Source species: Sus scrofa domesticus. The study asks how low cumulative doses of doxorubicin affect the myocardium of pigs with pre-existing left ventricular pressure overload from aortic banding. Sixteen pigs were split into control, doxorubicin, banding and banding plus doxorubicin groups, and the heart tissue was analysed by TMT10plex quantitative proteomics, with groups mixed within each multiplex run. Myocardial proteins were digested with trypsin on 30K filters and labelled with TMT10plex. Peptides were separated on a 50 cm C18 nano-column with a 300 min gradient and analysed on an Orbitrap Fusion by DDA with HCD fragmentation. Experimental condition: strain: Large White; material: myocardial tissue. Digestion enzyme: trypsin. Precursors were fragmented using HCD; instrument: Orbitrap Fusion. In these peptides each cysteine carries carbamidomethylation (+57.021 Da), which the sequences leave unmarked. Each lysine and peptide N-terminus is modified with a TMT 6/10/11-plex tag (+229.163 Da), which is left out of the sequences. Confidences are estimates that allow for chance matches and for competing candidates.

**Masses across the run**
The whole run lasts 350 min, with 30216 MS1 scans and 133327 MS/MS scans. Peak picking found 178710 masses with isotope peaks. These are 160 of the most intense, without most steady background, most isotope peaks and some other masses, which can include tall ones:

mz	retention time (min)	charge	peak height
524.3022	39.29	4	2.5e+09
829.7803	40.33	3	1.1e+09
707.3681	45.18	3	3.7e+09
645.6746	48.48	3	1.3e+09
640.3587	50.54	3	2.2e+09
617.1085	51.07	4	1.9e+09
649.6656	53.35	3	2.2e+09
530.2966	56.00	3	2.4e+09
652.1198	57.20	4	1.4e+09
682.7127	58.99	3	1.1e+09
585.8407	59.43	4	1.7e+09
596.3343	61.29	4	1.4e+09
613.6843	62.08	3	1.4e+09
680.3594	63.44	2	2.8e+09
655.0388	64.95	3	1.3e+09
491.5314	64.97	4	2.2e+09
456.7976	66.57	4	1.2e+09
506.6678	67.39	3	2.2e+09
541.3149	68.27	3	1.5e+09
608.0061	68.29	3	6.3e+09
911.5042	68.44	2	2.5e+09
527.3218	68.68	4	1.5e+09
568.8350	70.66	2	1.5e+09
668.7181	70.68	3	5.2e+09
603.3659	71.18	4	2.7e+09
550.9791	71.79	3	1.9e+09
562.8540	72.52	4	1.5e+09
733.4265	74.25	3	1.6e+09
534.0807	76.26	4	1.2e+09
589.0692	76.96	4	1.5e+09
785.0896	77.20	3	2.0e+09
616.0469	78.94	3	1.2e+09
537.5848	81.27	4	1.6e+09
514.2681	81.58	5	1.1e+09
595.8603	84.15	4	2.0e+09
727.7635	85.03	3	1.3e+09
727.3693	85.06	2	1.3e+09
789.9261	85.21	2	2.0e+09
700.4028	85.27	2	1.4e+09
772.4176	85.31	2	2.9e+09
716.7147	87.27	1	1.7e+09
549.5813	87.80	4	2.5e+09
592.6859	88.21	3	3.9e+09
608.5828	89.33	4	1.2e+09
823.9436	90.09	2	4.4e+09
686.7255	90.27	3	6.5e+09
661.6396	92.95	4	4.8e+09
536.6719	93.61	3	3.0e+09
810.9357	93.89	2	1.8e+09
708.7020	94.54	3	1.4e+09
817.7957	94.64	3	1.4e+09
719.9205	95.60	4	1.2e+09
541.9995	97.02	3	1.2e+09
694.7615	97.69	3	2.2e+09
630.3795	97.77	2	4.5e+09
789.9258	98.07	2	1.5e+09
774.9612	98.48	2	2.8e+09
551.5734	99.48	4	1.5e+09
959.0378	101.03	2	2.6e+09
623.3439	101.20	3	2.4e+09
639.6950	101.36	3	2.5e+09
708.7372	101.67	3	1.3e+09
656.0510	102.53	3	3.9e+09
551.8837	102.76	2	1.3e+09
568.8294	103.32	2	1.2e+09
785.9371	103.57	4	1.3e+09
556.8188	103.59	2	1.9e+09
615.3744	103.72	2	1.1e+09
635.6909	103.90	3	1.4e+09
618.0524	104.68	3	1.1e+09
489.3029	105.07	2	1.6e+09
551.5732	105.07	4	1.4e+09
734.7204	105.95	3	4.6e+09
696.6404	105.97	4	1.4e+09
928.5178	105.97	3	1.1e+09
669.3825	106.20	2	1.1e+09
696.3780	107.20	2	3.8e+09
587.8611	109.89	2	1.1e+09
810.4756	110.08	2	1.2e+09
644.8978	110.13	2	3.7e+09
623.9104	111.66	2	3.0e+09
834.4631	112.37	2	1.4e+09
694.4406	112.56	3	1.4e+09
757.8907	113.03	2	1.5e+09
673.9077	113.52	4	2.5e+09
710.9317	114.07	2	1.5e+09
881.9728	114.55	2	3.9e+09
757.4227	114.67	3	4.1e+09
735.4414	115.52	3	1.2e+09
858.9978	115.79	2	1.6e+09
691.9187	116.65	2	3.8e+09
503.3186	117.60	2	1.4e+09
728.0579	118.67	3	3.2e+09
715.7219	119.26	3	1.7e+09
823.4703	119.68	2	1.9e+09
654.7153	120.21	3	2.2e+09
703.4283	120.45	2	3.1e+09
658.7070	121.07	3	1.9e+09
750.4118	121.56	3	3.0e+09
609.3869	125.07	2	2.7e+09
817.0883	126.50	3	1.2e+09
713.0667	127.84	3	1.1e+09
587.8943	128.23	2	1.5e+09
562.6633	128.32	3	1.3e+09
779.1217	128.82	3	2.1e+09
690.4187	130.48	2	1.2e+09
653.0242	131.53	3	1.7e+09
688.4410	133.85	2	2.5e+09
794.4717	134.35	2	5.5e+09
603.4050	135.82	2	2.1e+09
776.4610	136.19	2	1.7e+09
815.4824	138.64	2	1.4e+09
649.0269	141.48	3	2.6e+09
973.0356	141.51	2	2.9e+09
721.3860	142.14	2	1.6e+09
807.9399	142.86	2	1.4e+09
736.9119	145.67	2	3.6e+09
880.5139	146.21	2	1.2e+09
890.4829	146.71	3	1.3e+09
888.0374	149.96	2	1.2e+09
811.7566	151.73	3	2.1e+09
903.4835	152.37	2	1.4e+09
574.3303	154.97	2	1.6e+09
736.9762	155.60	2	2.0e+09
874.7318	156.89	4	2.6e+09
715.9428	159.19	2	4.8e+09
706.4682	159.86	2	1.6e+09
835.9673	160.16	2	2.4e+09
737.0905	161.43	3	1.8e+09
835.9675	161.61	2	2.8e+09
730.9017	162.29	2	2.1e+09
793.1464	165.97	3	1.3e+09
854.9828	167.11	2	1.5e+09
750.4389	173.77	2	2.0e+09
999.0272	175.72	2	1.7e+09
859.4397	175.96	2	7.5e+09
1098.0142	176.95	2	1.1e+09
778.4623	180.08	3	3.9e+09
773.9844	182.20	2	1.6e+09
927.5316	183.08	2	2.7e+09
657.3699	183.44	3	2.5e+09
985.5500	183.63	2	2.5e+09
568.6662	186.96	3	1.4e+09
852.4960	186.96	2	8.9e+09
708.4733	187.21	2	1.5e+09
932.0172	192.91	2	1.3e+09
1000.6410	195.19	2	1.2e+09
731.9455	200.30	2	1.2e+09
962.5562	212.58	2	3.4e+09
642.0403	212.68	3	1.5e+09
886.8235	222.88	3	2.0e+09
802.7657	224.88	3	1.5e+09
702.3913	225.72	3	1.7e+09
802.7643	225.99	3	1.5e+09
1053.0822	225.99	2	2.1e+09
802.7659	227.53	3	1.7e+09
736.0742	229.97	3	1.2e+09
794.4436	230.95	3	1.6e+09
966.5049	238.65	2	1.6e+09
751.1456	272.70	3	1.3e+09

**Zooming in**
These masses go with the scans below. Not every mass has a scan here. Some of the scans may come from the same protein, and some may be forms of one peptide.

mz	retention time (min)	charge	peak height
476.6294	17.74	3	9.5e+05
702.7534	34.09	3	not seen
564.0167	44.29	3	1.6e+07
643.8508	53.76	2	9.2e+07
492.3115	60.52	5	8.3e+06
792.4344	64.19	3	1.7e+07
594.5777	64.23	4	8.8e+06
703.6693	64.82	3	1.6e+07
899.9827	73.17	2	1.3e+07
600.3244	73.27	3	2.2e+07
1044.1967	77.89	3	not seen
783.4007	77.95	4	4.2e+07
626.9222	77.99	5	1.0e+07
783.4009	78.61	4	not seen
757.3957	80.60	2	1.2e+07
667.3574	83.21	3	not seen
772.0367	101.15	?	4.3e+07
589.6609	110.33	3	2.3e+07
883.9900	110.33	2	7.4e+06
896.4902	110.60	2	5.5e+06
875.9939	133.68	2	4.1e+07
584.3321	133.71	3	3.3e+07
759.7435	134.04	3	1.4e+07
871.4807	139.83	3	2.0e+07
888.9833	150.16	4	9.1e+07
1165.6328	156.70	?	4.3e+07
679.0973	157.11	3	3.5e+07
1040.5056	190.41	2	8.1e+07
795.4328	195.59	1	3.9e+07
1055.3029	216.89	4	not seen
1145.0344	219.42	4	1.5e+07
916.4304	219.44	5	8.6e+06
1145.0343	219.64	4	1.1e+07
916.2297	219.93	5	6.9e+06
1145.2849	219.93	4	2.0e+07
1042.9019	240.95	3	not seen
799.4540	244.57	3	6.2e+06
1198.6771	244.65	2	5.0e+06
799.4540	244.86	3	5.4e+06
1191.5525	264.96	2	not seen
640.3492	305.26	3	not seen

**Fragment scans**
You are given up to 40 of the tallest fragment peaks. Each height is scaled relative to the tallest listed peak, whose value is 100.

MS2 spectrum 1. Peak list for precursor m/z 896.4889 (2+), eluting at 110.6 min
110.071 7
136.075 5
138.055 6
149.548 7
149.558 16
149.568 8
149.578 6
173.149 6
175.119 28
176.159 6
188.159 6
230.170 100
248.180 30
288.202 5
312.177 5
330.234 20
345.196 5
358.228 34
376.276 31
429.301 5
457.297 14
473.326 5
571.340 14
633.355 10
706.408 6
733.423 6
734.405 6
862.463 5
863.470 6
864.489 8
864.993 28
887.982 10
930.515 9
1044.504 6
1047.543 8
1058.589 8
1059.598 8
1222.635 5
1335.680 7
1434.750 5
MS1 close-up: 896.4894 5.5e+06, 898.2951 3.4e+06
Sequence: QVNYQGQMVNLIR (confidence 99%)
From: Calpain-1 catalytic subunit (CAPN1, P35750)
Interpreted peaks: immonium Y (136.08); y1+ (175.12); whole tag (230.17); y2+ (288.20); a1+ (330.23); b1+ (358.23); a2+ (429.30); b2+ (457.30); b3+ (571.34); a4+ (706.41); b4+ (734.41); b5+ (862.46); prec-NH3++ (887.98); y8+ (930.52); b7+ (1047.54); y11+ (1335.68); y12+ (1434.75)

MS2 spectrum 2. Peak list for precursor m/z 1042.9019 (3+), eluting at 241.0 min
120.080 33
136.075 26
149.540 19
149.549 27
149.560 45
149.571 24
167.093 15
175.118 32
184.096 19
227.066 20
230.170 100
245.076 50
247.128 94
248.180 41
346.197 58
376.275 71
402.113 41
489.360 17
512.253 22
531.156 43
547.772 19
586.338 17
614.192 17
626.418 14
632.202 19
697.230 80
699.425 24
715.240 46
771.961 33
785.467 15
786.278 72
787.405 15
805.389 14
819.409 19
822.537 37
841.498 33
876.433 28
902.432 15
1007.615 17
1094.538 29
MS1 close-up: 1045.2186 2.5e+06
Sequence: DMETIGFAVYEVPPELVGQPVHLK (confidence 90%)
From: Calpain-1 catalytic subunit (CAPN1, P35750)
Interpreted peaks: immonium F (120.08); immonium Y (136.08); whole tag (230.17); y1+ (376.28); y2+ (489.36); y3+ (626.42); y12++ (771.96); b5+ (819.41); y5+ (822.54); b6+ (876.43); y7+ (1007.62); b8+ (1094.54)

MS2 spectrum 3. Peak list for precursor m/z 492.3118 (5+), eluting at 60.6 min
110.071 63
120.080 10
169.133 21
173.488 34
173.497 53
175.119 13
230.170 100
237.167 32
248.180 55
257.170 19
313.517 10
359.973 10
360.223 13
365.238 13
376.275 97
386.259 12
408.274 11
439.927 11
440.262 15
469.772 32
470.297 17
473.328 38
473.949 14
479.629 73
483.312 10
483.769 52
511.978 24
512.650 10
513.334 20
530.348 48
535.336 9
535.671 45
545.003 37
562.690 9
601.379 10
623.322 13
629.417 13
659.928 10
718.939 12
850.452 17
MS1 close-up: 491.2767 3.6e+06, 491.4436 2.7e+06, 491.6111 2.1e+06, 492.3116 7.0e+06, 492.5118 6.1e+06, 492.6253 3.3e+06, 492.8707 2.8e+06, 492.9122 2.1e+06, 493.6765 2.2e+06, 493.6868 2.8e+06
Sequence: LRNESHLKPVPVVGPK (confidence 99%)
From: Uncharacterized protein (A0A4X1SZS1)
Interpreted peaks: immonium H (110.07); whole tag (230.17); y2++ (237.17); y1+ (376.28); y2+ (473.33); b8+++ (479.63); b6++ (483.77); b9+++ (511.98); y3+ (530.35); b10+++ (545.00); y4+ (629.42); b8++ (718.94)

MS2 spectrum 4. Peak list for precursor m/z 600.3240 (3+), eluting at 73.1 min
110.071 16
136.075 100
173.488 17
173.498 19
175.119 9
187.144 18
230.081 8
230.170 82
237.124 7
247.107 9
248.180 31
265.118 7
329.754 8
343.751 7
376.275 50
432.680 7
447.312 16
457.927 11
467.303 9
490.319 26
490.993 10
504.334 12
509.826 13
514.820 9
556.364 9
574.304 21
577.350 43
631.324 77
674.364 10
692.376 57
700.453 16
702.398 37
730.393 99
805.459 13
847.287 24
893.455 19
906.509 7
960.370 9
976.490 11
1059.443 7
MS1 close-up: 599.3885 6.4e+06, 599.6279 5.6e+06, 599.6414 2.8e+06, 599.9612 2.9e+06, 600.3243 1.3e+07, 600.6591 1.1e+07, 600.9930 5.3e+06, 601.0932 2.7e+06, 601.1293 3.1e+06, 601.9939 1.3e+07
Sequence: TAGDGVYTLDSNK (confidence 99%)
From: Haptoglobin (HP, Q8SPS7)
Interpreted peaks: immonium Y (136.08); whole tag (230.17); internal YT-CO (237.12); internal YT-H2O (247.11); internal YT (265.12); y1+ (376.28); y2+ (490.32); b4+ (574.30); y3+ (577.35); b5+ (631.32); y4-H2O+ (674.36); y4+ (692.38); a6+ (702.40); b6+ (730.39); y5+ (805.46); b7+ (893.46); y6+ (906.51); b8-H2O+ (976.49)

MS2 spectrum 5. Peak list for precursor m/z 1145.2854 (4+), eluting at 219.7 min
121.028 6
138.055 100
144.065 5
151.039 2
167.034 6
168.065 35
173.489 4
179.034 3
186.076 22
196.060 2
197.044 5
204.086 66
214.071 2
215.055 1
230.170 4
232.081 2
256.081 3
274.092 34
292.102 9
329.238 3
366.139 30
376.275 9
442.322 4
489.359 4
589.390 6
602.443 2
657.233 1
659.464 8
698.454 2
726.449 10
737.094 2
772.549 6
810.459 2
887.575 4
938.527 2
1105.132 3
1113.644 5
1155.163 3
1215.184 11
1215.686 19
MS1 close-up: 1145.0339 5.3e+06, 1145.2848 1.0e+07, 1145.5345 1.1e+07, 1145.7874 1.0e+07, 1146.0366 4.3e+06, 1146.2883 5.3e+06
Sequence: VIFHPDNSTVDIGLIK, glycosylated (about 2352 Da of glycan, composition uncertain) (confidence 90%)
From: Haptoglobin (HP, Q8SPS7)
Interpreted peaks: HexNAc fragment oxonium (138.06); HexNAc fragment oxonium (144.07); HexNAc-2H2O oxonium (168.07); HexNAc-H2O oxonium (186.08); HexNAc oxonium (204.09); whole tag (230.17); NeuAc-H2O oxonium (274.09); NeuAc oxonium (292.10); b1+ (329.24); HexHexNAc oxonium (366.14); y1+ (376.28); b2+ (442.32); y2+ (489.36); b3+ (589.39); y3+ (602.44); HexHexNAcNeuAc oxonium (657.23); y4+ (659.46); a4+ (698.45); b4+ (726.45); y5+ (772.55); y6+ (887.58); b6+ (938.53); Y0++ (1113.64); Y1++ (1215.18); Y1++ isotope (1215.69)

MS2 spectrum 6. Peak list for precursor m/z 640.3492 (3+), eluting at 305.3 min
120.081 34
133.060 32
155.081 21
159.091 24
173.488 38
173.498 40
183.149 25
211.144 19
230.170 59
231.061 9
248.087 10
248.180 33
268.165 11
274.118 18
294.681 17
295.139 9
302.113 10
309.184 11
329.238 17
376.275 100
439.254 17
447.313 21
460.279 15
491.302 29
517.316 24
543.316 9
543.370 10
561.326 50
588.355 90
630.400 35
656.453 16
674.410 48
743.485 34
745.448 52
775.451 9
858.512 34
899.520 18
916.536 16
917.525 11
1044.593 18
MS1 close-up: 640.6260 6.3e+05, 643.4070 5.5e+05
Sequence: VTSILDWIQTTIADN (confidence 99%)
From: Haptoglobin (HP, Q8SPS7)
Interpreted peaks: y1+ (133.06); immonium W (159.09); whole tag (230.17); y2-NH3+ (231.06); y2+ (248.09); b1+ (329.24); b3+ (517.32); b4+ (630.40); b5+ (743.49); b6+ (858.51); b7+ (1044.59)

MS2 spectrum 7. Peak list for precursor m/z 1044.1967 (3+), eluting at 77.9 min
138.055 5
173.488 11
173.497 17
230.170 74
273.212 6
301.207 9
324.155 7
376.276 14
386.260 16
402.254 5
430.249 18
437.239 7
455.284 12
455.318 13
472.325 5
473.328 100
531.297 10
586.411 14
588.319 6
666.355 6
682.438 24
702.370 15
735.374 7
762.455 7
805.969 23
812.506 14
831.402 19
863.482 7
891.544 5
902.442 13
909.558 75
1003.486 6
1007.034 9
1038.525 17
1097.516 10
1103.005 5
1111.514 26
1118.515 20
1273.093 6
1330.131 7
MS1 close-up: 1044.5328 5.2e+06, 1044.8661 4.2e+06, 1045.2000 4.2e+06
Sequence: AETGNEATDATDDSCPKPPEIPK (confidence 99%)
From: Haptoglobin (HP, Q8SPS7)
Interpreted peaks: whole tag (230.17); a1+ (273.21); b1+ (301.21); internal PPE (324.16); y1+ (376.28); a2+ (402.25); b2+ (430.25); internal PPEI (437.24); y6++ (455.28); y2-H2O+ (455.32); y2+ (473.33); b3+ (531.30); y3+ (586.41); b4+ (588.32); y8++ (682.44); y9++ (762.46); y10++ (805.97); y5+ (812.51); b6+ (831.40); y11++ (863.48); y6-H2O+ (891.54); b7+ (902.44); y6+ (909.56); b8+ (1003.49); y14++ (1007.03); prec-NH3+++ (1038.53); b17-NH3++ (1103.01); b17++ (1111.51); b9+ (1118.52); b20++ (1273.09)

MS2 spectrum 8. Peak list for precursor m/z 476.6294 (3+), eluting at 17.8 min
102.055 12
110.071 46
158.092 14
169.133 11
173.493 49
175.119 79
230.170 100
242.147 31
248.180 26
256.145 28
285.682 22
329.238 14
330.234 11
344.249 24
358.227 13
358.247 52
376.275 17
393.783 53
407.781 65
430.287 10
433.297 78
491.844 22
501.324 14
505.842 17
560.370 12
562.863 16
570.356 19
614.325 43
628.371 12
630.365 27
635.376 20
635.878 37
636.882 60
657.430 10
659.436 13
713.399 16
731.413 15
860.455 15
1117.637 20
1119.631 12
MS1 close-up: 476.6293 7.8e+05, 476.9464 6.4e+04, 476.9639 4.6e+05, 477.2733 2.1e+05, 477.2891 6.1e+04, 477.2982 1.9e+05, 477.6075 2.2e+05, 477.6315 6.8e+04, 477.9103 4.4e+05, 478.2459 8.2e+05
Sequence: QKVPVNER (confidence 99%)
From: Haptoglobin (HP, Q8SPS7)
Interpreted peaks: immonium E (102.06); y1-NH3+ (158.09); y1+ (175.12); whole tag (230.17); a1+ (330.23); b1+ (358.23); b2++ (358.25); b3++ (407.78); b5++ (505.84); b6++ (562.86); y5+ (614.33); y6+ (713.40)

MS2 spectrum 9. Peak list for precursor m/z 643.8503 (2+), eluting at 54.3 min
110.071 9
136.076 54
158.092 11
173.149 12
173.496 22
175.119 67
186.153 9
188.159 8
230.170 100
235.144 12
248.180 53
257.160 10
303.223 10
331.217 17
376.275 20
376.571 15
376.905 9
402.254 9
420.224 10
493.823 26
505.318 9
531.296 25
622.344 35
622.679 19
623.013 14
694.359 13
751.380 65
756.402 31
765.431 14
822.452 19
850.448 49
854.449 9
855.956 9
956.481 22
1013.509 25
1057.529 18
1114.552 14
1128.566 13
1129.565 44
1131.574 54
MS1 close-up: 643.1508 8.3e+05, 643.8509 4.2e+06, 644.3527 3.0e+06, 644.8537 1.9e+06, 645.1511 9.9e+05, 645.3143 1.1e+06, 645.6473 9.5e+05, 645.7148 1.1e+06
Sequence: TAEYGVYVR (confidence 99%)
From: Haptoglobin (HP, Q8SPS7)
Interpreted peaks: immonium Y (136.08); y1-NH3+ (158.09); y1+ (175.12); whole tag (230.17); y2-NH3+ (257.16); a1+ (303.22); b1+ (331.22); b2+ (402.25); y3-NH3+ (420.22); b3+ (531.30); b4+ (694.36); b5+ (751.38); y6+ (756.40); a6+ (822.45); b6+ (850.45); y8+ (956.48); b7+ (1013.51)

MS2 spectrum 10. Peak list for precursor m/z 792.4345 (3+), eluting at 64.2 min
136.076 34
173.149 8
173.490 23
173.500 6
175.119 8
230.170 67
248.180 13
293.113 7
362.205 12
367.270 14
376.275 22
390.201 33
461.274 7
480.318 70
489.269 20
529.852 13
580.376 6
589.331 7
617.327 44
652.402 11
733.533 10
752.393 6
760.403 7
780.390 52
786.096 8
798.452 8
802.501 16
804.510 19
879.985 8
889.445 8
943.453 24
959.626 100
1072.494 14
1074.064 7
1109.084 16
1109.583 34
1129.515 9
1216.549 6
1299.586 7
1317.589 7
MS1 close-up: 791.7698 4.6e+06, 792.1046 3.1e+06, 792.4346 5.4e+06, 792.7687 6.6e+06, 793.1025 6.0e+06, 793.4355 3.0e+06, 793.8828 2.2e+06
Sequence: CVQYYEGSTVPEKK (confidence 99%)
From: Haptoglobin (HP, Q8SPS7)
Interpreted peaks: immonium Y (136.08); whole tag (230.17); internal YE (293.11); a1+ (362.21); y2++ (367.27); y1+ (376.28); b1+ (390.20); a2+ (461.27); y4++ (480.32); b2+ (489.27); y5++ (529.85); y6++ (580.38); a3+ (589.33); b3+ (617.33); y8++ (652.40); y2+ (733.53); a4+ (752.39); b4+ (780.39); y10++ (798.45); y11++ (879.99); b5+ (943.45); y4+ (959.63); b6+ (1072.49); b7+ (1129.52); b8+ (1216.55); b9-H2O+ (1299.59); b9+ (1317.59)

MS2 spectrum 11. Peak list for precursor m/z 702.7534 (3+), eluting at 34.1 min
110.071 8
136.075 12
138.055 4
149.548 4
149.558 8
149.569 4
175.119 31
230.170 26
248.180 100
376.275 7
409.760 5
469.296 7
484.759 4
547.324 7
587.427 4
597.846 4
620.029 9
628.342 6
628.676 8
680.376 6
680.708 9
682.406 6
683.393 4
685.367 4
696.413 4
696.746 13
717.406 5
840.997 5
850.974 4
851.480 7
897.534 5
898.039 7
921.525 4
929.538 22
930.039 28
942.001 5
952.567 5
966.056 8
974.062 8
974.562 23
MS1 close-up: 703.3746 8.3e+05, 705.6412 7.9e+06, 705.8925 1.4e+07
Sequence: ASLSIIPTGHTLRPRTR selected as M+1 (confidence 50%); else KMQGQMLDAKLR (confidence 5%)
From: Kinesin-like protein KIF1C isoform X1 (A0A480PC88), if the peptide is right
Interpreted peaks (best match): immonium H (110.07); y1+ (175.12); whole tag (230.17); y9++ (547.32); y10++ (597.85); prec-H2O+++ (696.41); prec-NH3+++ (696.75); b16++ (966.06)

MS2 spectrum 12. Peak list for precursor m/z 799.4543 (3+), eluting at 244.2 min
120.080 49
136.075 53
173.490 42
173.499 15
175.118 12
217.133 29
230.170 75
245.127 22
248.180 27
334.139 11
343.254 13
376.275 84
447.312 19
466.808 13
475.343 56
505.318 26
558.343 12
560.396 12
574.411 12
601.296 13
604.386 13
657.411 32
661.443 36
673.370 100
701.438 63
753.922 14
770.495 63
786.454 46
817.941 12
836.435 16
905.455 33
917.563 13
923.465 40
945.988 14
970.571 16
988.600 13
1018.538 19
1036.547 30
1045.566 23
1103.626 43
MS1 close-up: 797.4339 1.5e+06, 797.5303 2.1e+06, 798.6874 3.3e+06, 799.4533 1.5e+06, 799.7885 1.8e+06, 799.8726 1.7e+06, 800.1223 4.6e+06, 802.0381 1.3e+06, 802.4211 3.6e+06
Sequence: ELNSYSIPFLGADVSVVK (confidence 90%)
From: Uncharacterized protein (A0A4X1SZS1)
Interpreted peaks: immonium F (120.08); immonium Y (136.08); internal PF-CO (217.13); whole tag (230.17); internal PF (245.13); y1+ (376.28); y2+ (475.34); a3+ (558.34); y3+ (574.41); internal PFLGAD (601.30); y4+ (661.44); b4+ (673.37); b5+ (836.44); b6-H2O+ (905.46); b6+ (923.47); b7-H2O+ (1018.54); b7+ (1036.55)

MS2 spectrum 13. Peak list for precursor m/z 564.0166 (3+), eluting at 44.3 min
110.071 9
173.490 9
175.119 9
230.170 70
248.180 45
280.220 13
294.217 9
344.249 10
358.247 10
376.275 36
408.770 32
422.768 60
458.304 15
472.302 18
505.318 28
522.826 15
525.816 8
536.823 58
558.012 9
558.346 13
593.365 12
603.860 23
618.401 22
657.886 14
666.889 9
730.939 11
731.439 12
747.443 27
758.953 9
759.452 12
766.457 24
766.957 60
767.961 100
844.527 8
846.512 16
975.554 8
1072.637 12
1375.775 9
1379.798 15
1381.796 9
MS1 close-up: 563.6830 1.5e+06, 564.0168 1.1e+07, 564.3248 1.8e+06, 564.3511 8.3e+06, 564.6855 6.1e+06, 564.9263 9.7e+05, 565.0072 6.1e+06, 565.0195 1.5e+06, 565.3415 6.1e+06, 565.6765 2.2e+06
Sequence: KQEVEIEK (confidence 99%)
From: Haptoglobin (HP, Q8SPS7)
Interpreted peaks: whole tag (230.17); b1++ (294.22); b2++ (358.25); y1+ (376.28); b3++ (422.77); b4++ (472.30); y2+ (505.32); b5++ (536.82); prec-H2O+++ (558.01); prec-NH3+++ (558.35); b6++ (593.37); y3+ (618.40); b7++ (657.89); y4+ (747.44); b3+ (844.53); y5+ (846.51); y6+ (975.55); b5+ (1072.64)

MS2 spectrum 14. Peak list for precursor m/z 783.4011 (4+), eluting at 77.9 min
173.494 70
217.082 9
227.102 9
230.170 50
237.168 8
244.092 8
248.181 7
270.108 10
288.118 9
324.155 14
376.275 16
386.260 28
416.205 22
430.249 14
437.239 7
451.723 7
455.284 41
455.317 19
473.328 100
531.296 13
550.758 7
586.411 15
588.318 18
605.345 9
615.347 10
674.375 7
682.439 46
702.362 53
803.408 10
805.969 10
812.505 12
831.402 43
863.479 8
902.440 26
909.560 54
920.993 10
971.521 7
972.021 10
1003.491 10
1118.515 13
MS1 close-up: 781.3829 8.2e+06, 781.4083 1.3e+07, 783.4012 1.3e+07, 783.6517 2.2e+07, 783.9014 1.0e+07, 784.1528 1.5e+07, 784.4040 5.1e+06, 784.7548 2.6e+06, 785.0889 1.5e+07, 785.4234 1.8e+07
Same neutral mass as scan 7, in a different charge state and at about the same time. Shared peaks include that scan's y2+, y3+, y5+, y6+, y6++, y8++, y10++ and y11++.
Sequence: AETGNEATDATDDSCPKPPEIPK (confidence 99%)
From: Haptoglobin (HP, Q8SPS7)
Interpreted peaks: internal TD (217.08); internal PE (227.10); whole tag (230.17); y2++ (237.17); internal NE (244.09); internal ETG-H2O (270.11); internal ETG (288.12); internal PPE (324.16); y1+ (376.28); b2+ (430.25); internal PPEI (437.24); y6++ (455.28); y2-H2O+ (455.32); y2+ (473.33); b3+ (531.30); y3+ (586.41); b4+ (588.32); internal CPK (615.35); y8++ (682.44); b5+ (702.36); a6+ (803.41); y10++ (805.97); y5+ (812.51); b6+ (831.40); y11++ (863.48); b7+ (902.44); y6+ (909.56); y12++ (920.99); y13++ (971.52); y13++ isotope (972.02); b8+ (1003.49); b9+ (1118.52)

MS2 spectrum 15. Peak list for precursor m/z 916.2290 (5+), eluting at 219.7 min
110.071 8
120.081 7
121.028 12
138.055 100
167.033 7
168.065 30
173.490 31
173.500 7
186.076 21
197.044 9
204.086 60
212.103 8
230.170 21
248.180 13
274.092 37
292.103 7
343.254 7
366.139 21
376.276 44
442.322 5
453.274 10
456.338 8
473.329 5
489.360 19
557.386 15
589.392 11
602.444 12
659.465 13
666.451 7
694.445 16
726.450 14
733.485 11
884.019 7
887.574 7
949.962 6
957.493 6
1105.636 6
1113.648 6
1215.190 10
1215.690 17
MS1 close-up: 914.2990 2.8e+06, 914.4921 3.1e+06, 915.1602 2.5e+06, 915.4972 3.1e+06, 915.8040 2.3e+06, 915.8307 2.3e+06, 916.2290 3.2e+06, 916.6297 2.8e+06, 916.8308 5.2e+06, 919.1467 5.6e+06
Sequence: VIFHPDNSTVDIGLIK, glycosylated (about 2351 Da of glycan, composition uncertain) (confidence 90%)
From: Haptoglobin (HP, Q8SPS7)
Interpreted peaks: immonium H (110.07); immonium F (120.08); HexNAc fragment oxonium (138.06); HexNAc-2H2O oxonium (168.07); HexNAc-H2O oxonium (186.08); HexNAc oxonium (204.09); whole tag (230.17); HexHexNAc oxonium (366.14); y1+ (376.28); b2+ (442.32); y2+ (489.36); b3+ (589.39); y3+ (602.44); y4+ (659.47); b4+ (726.45); y6+ (887.57); Y0++ (1113.65); Y1++ (1215.19); Y1++ isotope (1215.69)

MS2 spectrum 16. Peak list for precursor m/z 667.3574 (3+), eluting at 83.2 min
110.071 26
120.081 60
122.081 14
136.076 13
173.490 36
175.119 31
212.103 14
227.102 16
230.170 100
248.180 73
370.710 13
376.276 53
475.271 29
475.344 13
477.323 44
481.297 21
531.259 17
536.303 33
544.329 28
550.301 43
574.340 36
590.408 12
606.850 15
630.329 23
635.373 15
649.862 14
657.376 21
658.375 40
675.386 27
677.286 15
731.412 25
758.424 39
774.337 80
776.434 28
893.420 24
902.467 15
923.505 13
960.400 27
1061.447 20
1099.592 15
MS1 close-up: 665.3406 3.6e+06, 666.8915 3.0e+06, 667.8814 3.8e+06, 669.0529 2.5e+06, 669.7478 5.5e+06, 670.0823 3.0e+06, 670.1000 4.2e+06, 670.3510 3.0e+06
Sequence: QIRCNAVINEDPNAR selected as M+1 (confidence 30%); else NRGFRNTPWPLCPR (confidence 10%)
From: Kinesin-like protein KIF1C isoform X1 (A0A480PC88), if the peptide is right
Interpreted peaks (best match): y1+ (175.12); whole tag (230.17); b7++ (536.30); b9++ (649.86)

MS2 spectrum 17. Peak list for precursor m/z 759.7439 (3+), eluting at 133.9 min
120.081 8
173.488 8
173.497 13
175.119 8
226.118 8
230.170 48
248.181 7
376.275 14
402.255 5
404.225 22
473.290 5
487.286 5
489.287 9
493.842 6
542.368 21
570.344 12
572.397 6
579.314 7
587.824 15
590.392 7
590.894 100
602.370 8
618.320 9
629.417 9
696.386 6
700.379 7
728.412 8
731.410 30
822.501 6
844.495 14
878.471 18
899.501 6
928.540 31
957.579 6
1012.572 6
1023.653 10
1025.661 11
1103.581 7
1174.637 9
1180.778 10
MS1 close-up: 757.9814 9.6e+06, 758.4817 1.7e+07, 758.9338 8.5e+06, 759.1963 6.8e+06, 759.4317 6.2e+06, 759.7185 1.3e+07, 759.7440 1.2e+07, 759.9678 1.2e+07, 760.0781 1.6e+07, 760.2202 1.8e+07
Sequence: RPTELFSNPQFIVDGATR (confidence 90%)
From: Calpain-1 catalytic subunit (CAPN1, P35750)
Interpreted peaks: immonium F (120.08); y1+ (175.12); whole tag (230.17); y4+ (404.23); b6++ (487.29); b8-NH3++ (579.31); b8++ (587.82); y6+ (618.32); b4-NH3+ (696.39); b10++ (700.38); y7+ (731.41); y8+ (878.47); y10+ (1103.58); b8+ (1174.64)
Looks chimeric with: TASIEIITLDKPDPPKGPVK, charge 4, m/z 759.72; its peaks: y1+ (376.28); b2+ (402.26); b3+ (489.29); y3+ (572.40); b4+ (602.37); y4+ (629.42); b6+ (844.50); b7+ (957.58); y7+ (1180.78)

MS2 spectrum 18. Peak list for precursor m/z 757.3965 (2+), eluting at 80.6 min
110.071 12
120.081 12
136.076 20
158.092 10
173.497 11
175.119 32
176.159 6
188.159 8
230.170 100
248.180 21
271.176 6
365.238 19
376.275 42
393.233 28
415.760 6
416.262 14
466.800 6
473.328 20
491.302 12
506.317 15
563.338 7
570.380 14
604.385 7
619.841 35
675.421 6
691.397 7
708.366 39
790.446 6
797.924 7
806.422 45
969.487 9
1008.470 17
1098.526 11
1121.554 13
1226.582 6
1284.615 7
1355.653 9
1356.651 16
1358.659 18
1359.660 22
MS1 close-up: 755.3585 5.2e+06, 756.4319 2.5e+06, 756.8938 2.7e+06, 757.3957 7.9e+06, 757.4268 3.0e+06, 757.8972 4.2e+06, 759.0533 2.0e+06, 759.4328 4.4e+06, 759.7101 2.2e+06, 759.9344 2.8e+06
Sequence: YLGQDYEQLR (confidence 99%)
From: Calpain-1 catalytic subunit (CAPN1, P35750)
Interpreted peaks: immonium Y (136.08); y1-NH3+ (158.09); y1+ (175.12); whole tag (230.17); y2-NH3+ (271.18); a1+ (365.24); b1+ (393.23); y3+ (416.26); b2+ (506.32); b3+ (563.34); b4+ (691.40); y5+ (708.37); b5+ (806.42); b6+ (969.49); y8+ (1008.47); b7+ (1098.53); y9+ (1121.55); b8+ (1226.58)

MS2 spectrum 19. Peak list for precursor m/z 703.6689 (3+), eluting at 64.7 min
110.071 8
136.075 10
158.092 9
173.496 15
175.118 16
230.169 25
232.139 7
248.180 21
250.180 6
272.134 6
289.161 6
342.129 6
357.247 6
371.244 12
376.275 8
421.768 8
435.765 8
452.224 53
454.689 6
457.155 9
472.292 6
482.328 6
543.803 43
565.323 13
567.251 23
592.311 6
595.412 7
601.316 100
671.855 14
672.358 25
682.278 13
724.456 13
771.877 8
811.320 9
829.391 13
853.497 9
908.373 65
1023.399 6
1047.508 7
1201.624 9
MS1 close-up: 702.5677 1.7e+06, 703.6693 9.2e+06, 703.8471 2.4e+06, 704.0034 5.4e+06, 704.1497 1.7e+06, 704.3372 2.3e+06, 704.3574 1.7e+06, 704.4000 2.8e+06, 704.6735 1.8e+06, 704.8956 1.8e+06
Sequence: IRLEETDDPEDDYGGR (confidence 99%)
From: Calpain-1 catalytic subunit (CAPN1, P35750)
Interpreted peaks: immonium Y (136.08); y1-NH3+ (158.09); y1+ (175.12); whole tag (230.17); y2+ (232.14); b2++ (250.18); y3-NH3+ (272.13); y3+ (289.16); internal DPE (342.13); b4++ (371.24); b5++ (435.77); y4+ (452.22); y8++ (454.69); internal DDPE (457.16); b2-NH3+ (482.33); b7++ (543.80); y5+ (567.25); b8-H2O++ (592.31); b3-NH3+ (595.41); b8++ (601.32); y6+ (682.28); b4-NH3+ (724.46); b11++ (771.88); y7+ (811.32); b12++ (829.39); b5-NH3+ (853.50); y8+ (908.37); y9+ (1023.40); b8+ (1201.62)

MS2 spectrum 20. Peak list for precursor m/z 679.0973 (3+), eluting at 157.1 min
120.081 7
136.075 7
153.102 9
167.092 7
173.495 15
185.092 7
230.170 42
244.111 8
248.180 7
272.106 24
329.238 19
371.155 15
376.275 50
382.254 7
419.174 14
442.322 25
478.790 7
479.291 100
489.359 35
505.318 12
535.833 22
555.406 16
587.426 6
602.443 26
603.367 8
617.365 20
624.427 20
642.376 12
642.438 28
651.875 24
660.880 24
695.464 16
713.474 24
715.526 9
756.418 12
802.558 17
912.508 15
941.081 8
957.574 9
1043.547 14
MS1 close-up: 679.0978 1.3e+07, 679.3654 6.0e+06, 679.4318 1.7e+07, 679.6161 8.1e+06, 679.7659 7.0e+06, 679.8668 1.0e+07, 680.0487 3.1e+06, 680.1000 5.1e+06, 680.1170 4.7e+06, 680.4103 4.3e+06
Sequence: KAPSDLYSIILK (confidence 99%)
From: Calpain-1 catalytic subunit (CAPN1, P35750)
Interpreted peaks: immonium Y (136.08); internal PS (185.09); whole tag (230.17); internal APSD (371.16); y1+ (376.28); b5++ (479.29); y2+ (489.36); b6++ (535.83); b1+ (587.43); y3+ (602.44); b7++ (617.37); b8-H2O++ (651.88); b8++ (660.88); y4+ (715.53); y5+ (802.56); b5+ (957.57)

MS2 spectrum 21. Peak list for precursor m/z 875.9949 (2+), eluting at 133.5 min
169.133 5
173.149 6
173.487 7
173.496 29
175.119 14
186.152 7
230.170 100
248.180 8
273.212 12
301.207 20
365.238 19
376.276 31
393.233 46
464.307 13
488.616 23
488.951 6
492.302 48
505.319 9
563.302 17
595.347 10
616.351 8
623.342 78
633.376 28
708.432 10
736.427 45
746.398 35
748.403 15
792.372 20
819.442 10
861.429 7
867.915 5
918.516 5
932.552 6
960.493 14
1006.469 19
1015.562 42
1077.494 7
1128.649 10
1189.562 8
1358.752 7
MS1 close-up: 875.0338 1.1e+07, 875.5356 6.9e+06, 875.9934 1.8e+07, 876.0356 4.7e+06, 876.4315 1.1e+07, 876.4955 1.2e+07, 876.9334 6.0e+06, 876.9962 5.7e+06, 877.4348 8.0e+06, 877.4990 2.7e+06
Sequence: YVMLPVADQEK (confidence 99%)
From: Haptoglobin (HP, Q8SPS7)
Interpreted peaks: whole tag (230.17); a1+ (365.24); y1+ (376.28); b1+ (393.23); a2+ (464.31); b2+ (492.30); y2+ (505.32); a3+ (595.35); y3-NH3+ (616.35); b3+ (623.34); y3+ (633.38); a4+ (708.43); b4+ (736.43); y4+ (748.40); y5+ (819.44); y6+ (918.52); b6+ (932.55); y7+ (1015.56); y8+ (1128.65); y10+ (1358.75)
Looks chimeric with: AFDNDVDALCNLR, charge 2, m/z 876.43; its peaks: y1+ (175.12); b3+ (563.30); y6+ (746.40); b5+ (792.37); y7+ (861.43); y8+ (960.49); b7+ (1006.47); y10+ (1189.56)

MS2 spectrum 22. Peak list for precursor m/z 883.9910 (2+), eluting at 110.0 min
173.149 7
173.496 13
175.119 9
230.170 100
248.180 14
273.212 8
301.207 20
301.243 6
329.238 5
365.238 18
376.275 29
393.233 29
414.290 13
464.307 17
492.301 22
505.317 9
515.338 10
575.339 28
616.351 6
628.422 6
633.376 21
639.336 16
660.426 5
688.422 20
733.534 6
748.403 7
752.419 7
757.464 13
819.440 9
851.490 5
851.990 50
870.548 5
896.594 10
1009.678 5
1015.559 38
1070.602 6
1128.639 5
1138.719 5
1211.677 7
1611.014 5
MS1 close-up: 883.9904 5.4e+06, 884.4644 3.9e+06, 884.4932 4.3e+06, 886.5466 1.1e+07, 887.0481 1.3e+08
Against scan 21, the neutral mass is about 15.99 Da heavier. The peaks in common include scan 21's b2+, y1+, y2+, y3+, y4+, y5+, y7+ and y8+. Moved by the same mass: that scan's b3+ to 639.34, b4+ to 752.42.
Sequence: YVM[Oxidation]LPVADQEK (confidence 99%)
From: Haptoglobin (HP, Q8SPS7)
Interpreted peaks: whole tag (230.17); a1+ (365.24); y1+ (376.28); b1+ (393.23); a2+ (464.31); b2+ (492.30); y2+ (505.32); b3-CH4SO+ (575.34); y3-NH3+ (616.35); y3+ (633.38); b3+ (639.34); b4-CH4SO+ (688.42); y4+ (748.40); b4+ (752.42); y5+ (819.44); prec-CH4SO++ (851.99); y7+ (1015.56); b8-CH4SO+ (1070.60); y8+ (1128.64); y9-CH4SO+ (1211.68)
Looks chimeric with: ALTLEIYKK, charge 2, m/z 883.57; its peaks: b2+ (414.29); b3+ (515.34); b4+ (628.42); y2+ (733.53); b5+ (757.46); b6+ (870.55); y3+ (896.59); y4+ (1009.68); y5+ (1138.72)

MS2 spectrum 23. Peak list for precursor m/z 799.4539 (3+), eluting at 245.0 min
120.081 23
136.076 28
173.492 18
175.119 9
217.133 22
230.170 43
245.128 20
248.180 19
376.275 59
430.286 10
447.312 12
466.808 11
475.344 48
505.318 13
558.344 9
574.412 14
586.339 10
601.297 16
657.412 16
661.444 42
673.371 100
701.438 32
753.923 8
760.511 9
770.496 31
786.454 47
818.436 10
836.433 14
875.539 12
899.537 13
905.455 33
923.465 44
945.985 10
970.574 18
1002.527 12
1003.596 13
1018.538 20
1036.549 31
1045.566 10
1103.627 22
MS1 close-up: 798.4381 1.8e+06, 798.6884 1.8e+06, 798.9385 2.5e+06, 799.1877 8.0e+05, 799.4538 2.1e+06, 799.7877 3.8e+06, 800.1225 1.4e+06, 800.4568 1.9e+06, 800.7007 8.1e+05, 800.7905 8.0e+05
Same precursor as scan 12. The peaks in common include scan 12's b4+, b5+, b6+, b7+, y1+, y2+, y3+ and y4+.
Sequence: ELNSYSIPFLGADVSVVK (confidence 99%)
From: Uncharacterized protein (A0A4X1SZS1)
Interpreted peaks: immonium F (120.08); immonium Y (136.08); internal PF-CO (217.13); whole tag (230.17); internal PF (245.13); y1+ (376.28); y2+ (475.34); a3+ (558.34); y3+ (574.41); b3+ (586.34); internal PFLGAD (601.30); y4+ (661.44); b4+ (673.37); y5+ (760.51); b5+ (836.43); y6+ (875.54); b6-H2O+ (905.46); b6+ (923.47); y8+ (1003.60); b7-H2O+ (1018.54); b7+ (1036.55)

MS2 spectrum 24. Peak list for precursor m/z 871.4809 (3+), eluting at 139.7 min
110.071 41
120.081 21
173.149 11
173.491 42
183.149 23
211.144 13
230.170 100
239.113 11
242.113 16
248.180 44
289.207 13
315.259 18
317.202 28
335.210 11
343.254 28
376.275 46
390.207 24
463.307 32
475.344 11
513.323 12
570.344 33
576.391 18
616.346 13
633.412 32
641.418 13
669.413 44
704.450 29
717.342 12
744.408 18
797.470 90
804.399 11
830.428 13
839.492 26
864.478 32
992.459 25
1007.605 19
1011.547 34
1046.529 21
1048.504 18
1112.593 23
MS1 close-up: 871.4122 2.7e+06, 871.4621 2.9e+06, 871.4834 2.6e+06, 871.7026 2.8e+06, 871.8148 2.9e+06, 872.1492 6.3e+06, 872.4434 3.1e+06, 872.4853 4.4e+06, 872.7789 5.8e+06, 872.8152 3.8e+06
Sequence: SPVGVQPILNEHTFCAGLSK (confidence 99%)
From: Haptoglobin (HP, Q8SPS7)
Interpreted peaks: immonium H (110.07); immonium F (120.08); internal PI-CO (183.15); internal PI (211.14); whole tag (230.17); internal HT (239.11); a1+ (289.21); b1+ (317.20); y1+ (376.28); y2+ (463.31); b3+ (513.32); b4+ (570.34); y3+ (576.39); y4+ (633.41); a5+ (641.42); b5+ (669.41); y5+ (704.45); b6+ (797.47); y6+ (864.48); b8+ (1007.61); y7+ (1011.55); y8+ (1112.59)

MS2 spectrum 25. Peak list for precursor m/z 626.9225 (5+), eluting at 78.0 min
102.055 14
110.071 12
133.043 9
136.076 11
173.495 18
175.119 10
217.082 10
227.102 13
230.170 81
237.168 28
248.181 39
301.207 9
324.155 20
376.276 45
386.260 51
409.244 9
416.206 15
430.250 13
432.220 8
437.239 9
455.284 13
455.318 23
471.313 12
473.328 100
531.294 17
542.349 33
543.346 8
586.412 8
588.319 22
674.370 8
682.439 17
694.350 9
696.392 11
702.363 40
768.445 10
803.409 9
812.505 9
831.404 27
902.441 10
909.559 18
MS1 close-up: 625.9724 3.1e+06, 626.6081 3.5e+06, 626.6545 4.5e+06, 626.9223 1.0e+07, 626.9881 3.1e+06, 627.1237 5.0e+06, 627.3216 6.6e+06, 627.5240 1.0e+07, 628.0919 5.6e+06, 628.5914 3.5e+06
The same neutral mass as scan 14, in a different charge state and at about the same time. Recurring here: scan 14's y1+, y2+, y2++, y3+, y5+, y6+, y6++ and y8++.
Sequence: AETGNEATDATDDSCPKPPEIPK (confidence 99%)
From: Haptoglobin (HP, Q8SPS7)
Interpreted peaks: immonium E (102.06); immonium C(cam) (133.04); internal TD (217.08); internal PE (227.10); whole tag (230.17); y2++ (237.17); b1+ (301.21); internal PPE (324.16); y1+ (376.28); b2+ (430.25); internal PPEI (437.24); y6++ (455.28); y2-H2O+ (455.32); y2+ (473.33); b3+ (531.29); y3+ (586.41); b4+ (588.32); a5+ (674.37); y8++ (682.44); b5+ (702.36); a6+ (803.41); y5+ (812.51); b6+ (831.40); b7+ (902.44); y6+ (909.56)

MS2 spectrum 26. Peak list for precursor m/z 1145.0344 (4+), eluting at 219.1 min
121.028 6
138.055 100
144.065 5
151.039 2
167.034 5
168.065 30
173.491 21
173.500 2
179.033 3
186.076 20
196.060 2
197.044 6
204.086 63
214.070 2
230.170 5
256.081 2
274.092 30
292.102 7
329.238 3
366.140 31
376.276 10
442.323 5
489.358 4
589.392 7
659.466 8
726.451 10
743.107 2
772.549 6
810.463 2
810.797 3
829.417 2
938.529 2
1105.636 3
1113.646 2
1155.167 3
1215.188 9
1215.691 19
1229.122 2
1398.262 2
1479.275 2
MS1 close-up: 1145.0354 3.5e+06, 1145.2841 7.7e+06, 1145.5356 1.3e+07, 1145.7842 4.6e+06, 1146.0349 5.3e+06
Sequence: VIFHPDNSTVDIGLIK carrying about 2351 Da of N-glycan of unsettled composition (confidence 90%)
From: Haptoglobin (HP, Q8SPS7)
Interpreted peaks: HexNAc fragment oxonium (138.06); HexNAc fragment oxonium (144.07); HexNAc-2H2O oxonium (168.07); HexNAc-H2O oxonium (186.08); HexNAc oxonium (204.09); whole tag (230.17); b1+ (329.24); HexHexNAc oxonium (366.14); y1+ (376.28); b2+ (442.32); y2+ (489.36); b3+ (589.39); y4+ (659.47); b4+ (726.45); y5+ (772.55); b6+ (938.53); Y0++ (1113.65); Y1++ (1215.19); Y1++ isotope (1215.69)

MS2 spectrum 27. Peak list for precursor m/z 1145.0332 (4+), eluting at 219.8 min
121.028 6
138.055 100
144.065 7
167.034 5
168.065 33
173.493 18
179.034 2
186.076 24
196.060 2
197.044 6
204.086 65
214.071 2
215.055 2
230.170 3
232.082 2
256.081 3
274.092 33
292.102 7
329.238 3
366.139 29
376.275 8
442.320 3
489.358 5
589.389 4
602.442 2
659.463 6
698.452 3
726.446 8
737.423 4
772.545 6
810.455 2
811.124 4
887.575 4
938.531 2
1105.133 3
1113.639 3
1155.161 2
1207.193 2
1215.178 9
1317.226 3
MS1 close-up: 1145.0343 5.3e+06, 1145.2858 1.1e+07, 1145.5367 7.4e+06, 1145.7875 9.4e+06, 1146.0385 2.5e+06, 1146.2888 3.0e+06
Sequence: VIFHPDN[Glycan:HexNAc4Hex5Fuc1NeuAc2]STVDIGLIK (confidence 90%)
From: Haptoglobin (HP, Q8SPS7)
Interpreted peaks: HexNAc fragment oxonium (138.06); HexNAc fragment oxonium (144.07); HexNAc-2H2O oxonium (168.07); HexNAc-H2O oxonium (186.08); HexNAc oxonium (204.09); whole tag (230.17); NeuAc-H2O oxonium (274.09); NeuAc oxonium (292.10); b1+ (329.24); HexHexNAc oxonium (366.14); y1+ (376.28); b2+ (442.32); y2+ (489.36); b3+ (589.39); y3+ (602.44); y4+ (659.46); a4+ (698.45); b4+ (726.45); y5+ (772.55); y13-H2O++ (810.46); y6+ (887.58); b6+ (938.53); Y0++ (1113.64); Y1++ (1215.18)

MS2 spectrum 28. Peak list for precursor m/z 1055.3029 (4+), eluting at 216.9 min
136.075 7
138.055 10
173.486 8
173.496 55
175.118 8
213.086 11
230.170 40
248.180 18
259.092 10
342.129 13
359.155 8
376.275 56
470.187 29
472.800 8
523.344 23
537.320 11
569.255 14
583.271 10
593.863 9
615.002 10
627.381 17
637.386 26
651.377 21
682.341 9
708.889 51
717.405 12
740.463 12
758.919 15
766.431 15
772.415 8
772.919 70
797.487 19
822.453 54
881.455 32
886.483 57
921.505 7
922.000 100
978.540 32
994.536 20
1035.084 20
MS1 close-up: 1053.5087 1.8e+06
Sequence: KAGTQELDDQVQAILPDEQVLSEEEIDENFK (confidence 99%)
From: Calpain-1 catalytic subunit (CAPN1, P35750)
Interpreted peaks: internal PD (213.09); whole tag (230.17); internal EE (259.09); internal PDE (342.13); internal TQE (359.16); y1+ (376.28); internal PDEQ (470.19); b5++ (472.80); y2+ (523.34); b6++ (537.32); internal PDEQV (569.26); b7++ (593.86); y3+ (637.39); b8++ (651.38); internal PDEQVL (682.34); b9++ (708.89); y4+ (766.43); b10++ (772.92); b11++ (822.45); y5+ (881.46); b12++ (886.48); b13++ (922.00); b14++ (978.54); y6+ (994.54); b15++ (1035.08)

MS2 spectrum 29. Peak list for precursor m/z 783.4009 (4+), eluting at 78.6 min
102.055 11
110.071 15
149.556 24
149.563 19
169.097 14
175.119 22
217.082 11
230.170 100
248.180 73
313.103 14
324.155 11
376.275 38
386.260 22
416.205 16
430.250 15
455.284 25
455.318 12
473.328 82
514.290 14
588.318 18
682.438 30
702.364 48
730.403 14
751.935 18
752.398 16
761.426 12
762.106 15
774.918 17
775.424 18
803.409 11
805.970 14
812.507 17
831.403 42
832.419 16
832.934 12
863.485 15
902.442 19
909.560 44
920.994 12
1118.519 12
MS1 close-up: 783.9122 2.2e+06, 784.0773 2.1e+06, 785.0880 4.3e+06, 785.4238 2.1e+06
Same precursor as scan 14. The peaks in common include that scan's y2+, y5+, y6+, y6++, y8++, y10++, y11++ and y12++.
Sequence: AETGNEATDATDDSCPKPPEIPK (confidence 99%)
From: Haptoglobin (HP, Q8SPS7)
Interpreted peaks: immonium E (102.06); internal TD (217.08); whole tag (230.17); internal PPE (324.16); y1+ (376.28); b2+ (430.25); y6++ (455.28); y2-H2O+ (455.32); y2+ (473.33); b4+ (588.32); y8++ (682.44); b5+ (702.36); a6+ (803.41); y10++ (805.97); y5+ (812.51); b6+ (831.40); y11++ (863.49); b7+ (902.44); y6+ (909.56); y12++ (920.99); b9+ (1118.52)

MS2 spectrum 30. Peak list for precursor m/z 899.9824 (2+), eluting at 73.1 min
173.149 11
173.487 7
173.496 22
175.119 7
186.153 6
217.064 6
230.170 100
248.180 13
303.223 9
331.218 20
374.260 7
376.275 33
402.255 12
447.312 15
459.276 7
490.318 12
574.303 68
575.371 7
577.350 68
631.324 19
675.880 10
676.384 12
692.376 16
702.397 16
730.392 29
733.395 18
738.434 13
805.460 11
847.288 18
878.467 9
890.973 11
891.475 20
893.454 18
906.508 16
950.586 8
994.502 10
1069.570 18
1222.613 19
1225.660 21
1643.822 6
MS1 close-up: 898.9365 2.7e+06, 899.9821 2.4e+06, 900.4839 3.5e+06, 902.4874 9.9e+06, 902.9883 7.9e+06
Same neutral mass as scan 4, in a different charge state and at about the same time. The peaks in common include that scan's b6+, b7+, y1+, y2+, y3+, y4+, y5+ and y6+.
Sequence: TAGDGVYTLDSNK (confidence 99%)
From: Haptoglobin (HP, Q8SPS7)
Interpreted peaks: whole tag (230.17); a1+ (303.22); b1+ (331.22); a2+ (374.26); y1+ (376.28); b2+ (402.26); b3+ (459.28); y2+ (490.32); b4+ (574.30); y3+ (577.35); b5+ (631.32); y4+ (692.38); a6+ (702.40); b6+ (730.39); y5+ (805.46); prec-H2O++ (890.97); prec-NH3++ (891.48); b7+ (893.45); y6+ (906.51); b8+ (994.50); y7+ (1069.57); b10+ (1222.61); y9+ (1225.66)

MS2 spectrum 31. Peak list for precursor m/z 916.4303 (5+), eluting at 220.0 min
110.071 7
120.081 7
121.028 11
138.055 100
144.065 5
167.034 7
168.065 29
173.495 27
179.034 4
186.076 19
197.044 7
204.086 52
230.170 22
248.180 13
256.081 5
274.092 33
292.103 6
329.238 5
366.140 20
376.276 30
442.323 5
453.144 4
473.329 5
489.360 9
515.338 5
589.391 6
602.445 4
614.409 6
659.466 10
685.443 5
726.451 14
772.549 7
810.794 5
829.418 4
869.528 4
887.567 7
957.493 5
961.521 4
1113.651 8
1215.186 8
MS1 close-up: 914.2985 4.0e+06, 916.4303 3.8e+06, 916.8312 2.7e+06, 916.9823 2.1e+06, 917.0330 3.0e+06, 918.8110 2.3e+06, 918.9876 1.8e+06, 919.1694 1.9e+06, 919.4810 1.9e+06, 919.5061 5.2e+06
Sequence: VIFHPDNSTVDIGLIK plus an N-glycan near 2352 Da; its composition is open (confidence 90%)
From: Haptoglobin (HP, Q8SPS7)
Interpreted peaks: immonium H (110.07); immonium F (120.08); HexNAc fragment oxonium (138.06); HexNAc fragment oxonium (144.07); HexNAc-2H2O oxonium (168.07); HexNAc-H2O oxonium (186.08); HexNAc oxonium (204.09); whole tag (230.17); NeuAc-H2O oxonium (274.09); NeuAc oxonium (292.10); b1+ (329.24); HexHexNAc oxonium (366.14); y1+ (376.28); b2+ (442.32); y2+ (489.36); b3+ (589.39); y3+ (602.45); y4+ (659.47); b4+ (726.45); y5+ (772.55); Y0++ (1113.65); Y1++ (1215.19)

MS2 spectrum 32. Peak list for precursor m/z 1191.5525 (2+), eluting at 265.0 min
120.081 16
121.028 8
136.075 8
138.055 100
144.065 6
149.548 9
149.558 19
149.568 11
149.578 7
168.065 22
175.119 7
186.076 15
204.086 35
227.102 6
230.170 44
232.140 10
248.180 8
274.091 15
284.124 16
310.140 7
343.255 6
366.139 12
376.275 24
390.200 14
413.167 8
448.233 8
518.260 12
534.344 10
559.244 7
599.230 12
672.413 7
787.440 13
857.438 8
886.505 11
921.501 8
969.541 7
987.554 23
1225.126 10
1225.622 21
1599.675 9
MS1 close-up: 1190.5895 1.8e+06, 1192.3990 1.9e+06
Sequence: unknown

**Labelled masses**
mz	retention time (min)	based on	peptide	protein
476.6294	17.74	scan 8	QKVPVNER	HP
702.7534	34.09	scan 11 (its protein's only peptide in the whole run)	ASLSIIPTGHTLRPRTR selected as M+1 (only a guess)	Kinesin-like protein KIF1C isoform X1 (A0A480PC88), if the peptide is right (rests on one peptide)
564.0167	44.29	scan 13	KQEVEIEK	HP
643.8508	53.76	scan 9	TAEYGVYVR	HP
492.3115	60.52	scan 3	LRNESHLKPVPVVGPK	Uncharacterized protein (A0A4X1SZS1)
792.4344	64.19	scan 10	CVQYYEGSTVPEKK	HP
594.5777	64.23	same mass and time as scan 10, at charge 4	CVQYYEGSTVPEKK	HP
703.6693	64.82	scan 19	IRLEETDDPEDDYGGR	CAPN1
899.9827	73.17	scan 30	TAGDGVYTLDSNK	HP
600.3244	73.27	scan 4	TAGDGVYTLDSNK	HP
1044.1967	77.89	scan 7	AETGNEATDATDDSCPKPPEIPK	HP
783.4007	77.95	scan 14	AETGNEATDATDDSCPKPPEIPK	HP
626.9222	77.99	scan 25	AETGNEATDATDDSCPKPPEIPK	HP
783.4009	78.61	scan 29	AETGNEATDATDDSCPKPPEIPK	HP
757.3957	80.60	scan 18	YLGQDYEQLR	CAPN1
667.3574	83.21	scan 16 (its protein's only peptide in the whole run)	QIRCNAVINEDPNAR selected as M+1 (only a guess)	Kinesin-like protein KIF1C isoform X1 (A0A480PC88), if the peptide is right (rests on one peptide)
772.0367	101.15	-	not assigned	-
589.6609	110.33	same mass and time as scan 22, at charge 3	YVM[Oxidation]LPVADQEK	HP
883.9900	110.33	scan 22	YVM[Oxidation]LPVADQEK	HP
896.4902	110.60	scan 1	QVNYQGQMVNLIR	CAPN1
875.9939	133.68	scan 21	YVMLPVADQEK	HP
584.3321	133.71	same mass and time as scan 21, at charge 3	YVMLPVADQEK	HP
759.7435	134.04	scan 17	RPTELFSNPQFIVDGATR	CAPN1
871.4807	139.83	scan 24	SPVGVQPILNEHTFCAGLSK	HP
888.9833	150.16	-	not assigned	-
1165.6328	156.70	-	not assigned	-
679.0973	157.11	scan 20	KAPSDLYSIILK	CAPN1
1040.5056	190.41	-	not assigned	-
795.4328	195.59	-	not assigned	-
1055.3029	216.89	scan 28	KAGTQELDDQVQAILPDEQVLSEEEIDENFK	CAPN1
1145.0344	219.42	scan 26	VIFHPDNSTVDIGLIK carrying about 2351 Da of N-glycan of unsettled composition	HP
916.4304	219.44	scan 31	VIFHPDNSTVDIGLIK with an N-glycan of about 2352 Da, composition not settled	HP
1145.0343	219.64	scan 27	VIFHPDN[Glycan:HexNAc4Hex5Fuc1NeuAc2]STVDIGLIK	HP
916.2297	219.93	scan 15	VIFHPDNSTVDIGLIK, glycosylated (about 2351 Da of glycan, composition uncertain)	HP
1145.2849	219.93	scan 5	VIFHPDNSTVDIGLIK plus an N-glycan near 2352 Da; its composition is open	HP
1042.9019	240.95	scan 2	DMETIGFAVYEVPPELVGQPVHLK	CAPN1
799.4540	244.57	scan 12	ELNSYSIPFLGADVSVVK	Uncharacterized protein (A0A4X1SZS1)
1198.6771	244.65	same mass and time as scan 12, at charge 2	ELNSYSIPFLGADVSVVK	Uncharacterized protein (A0A4X1SZS1)
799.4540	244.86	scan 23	ELNSYSIPFLGADVSVVK	Uncharacterized protein (A0A4X1SZS1)
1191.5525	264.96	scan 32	not assigned	-
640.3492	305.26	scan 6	VTSILDWIQTTIADN	HP

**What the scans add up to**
- Scans 1, 2, 17, 18, 19, 20 and 28: 7 peptides of Calpain-1 catalytic subunit (CAPN1, P35750). These scans cover residues 37-46, 87-104, 229-240, 281-293, 399-414, 438-461 and 518-548 of its 714 residues.
- Scans 3, 12 and 23: 2 peptides of Uncharacterized protein (A0A4X1SZS1). These scans cover residues 211-226 and 238-255 of its 457 residues.
- Scans 4, 5, 6, 7, 8, 9, 10, 13, 14, 15, 21, 22, 24, 25, 26, 27, 29, 30 and 31: 10 peptides of Haptoglobin (HP, Q8SPS7). These scans cover residues 19-41, 60-72, 169-192, 195-202, 239-263, 267-286 and 324-347 of its 347 residues.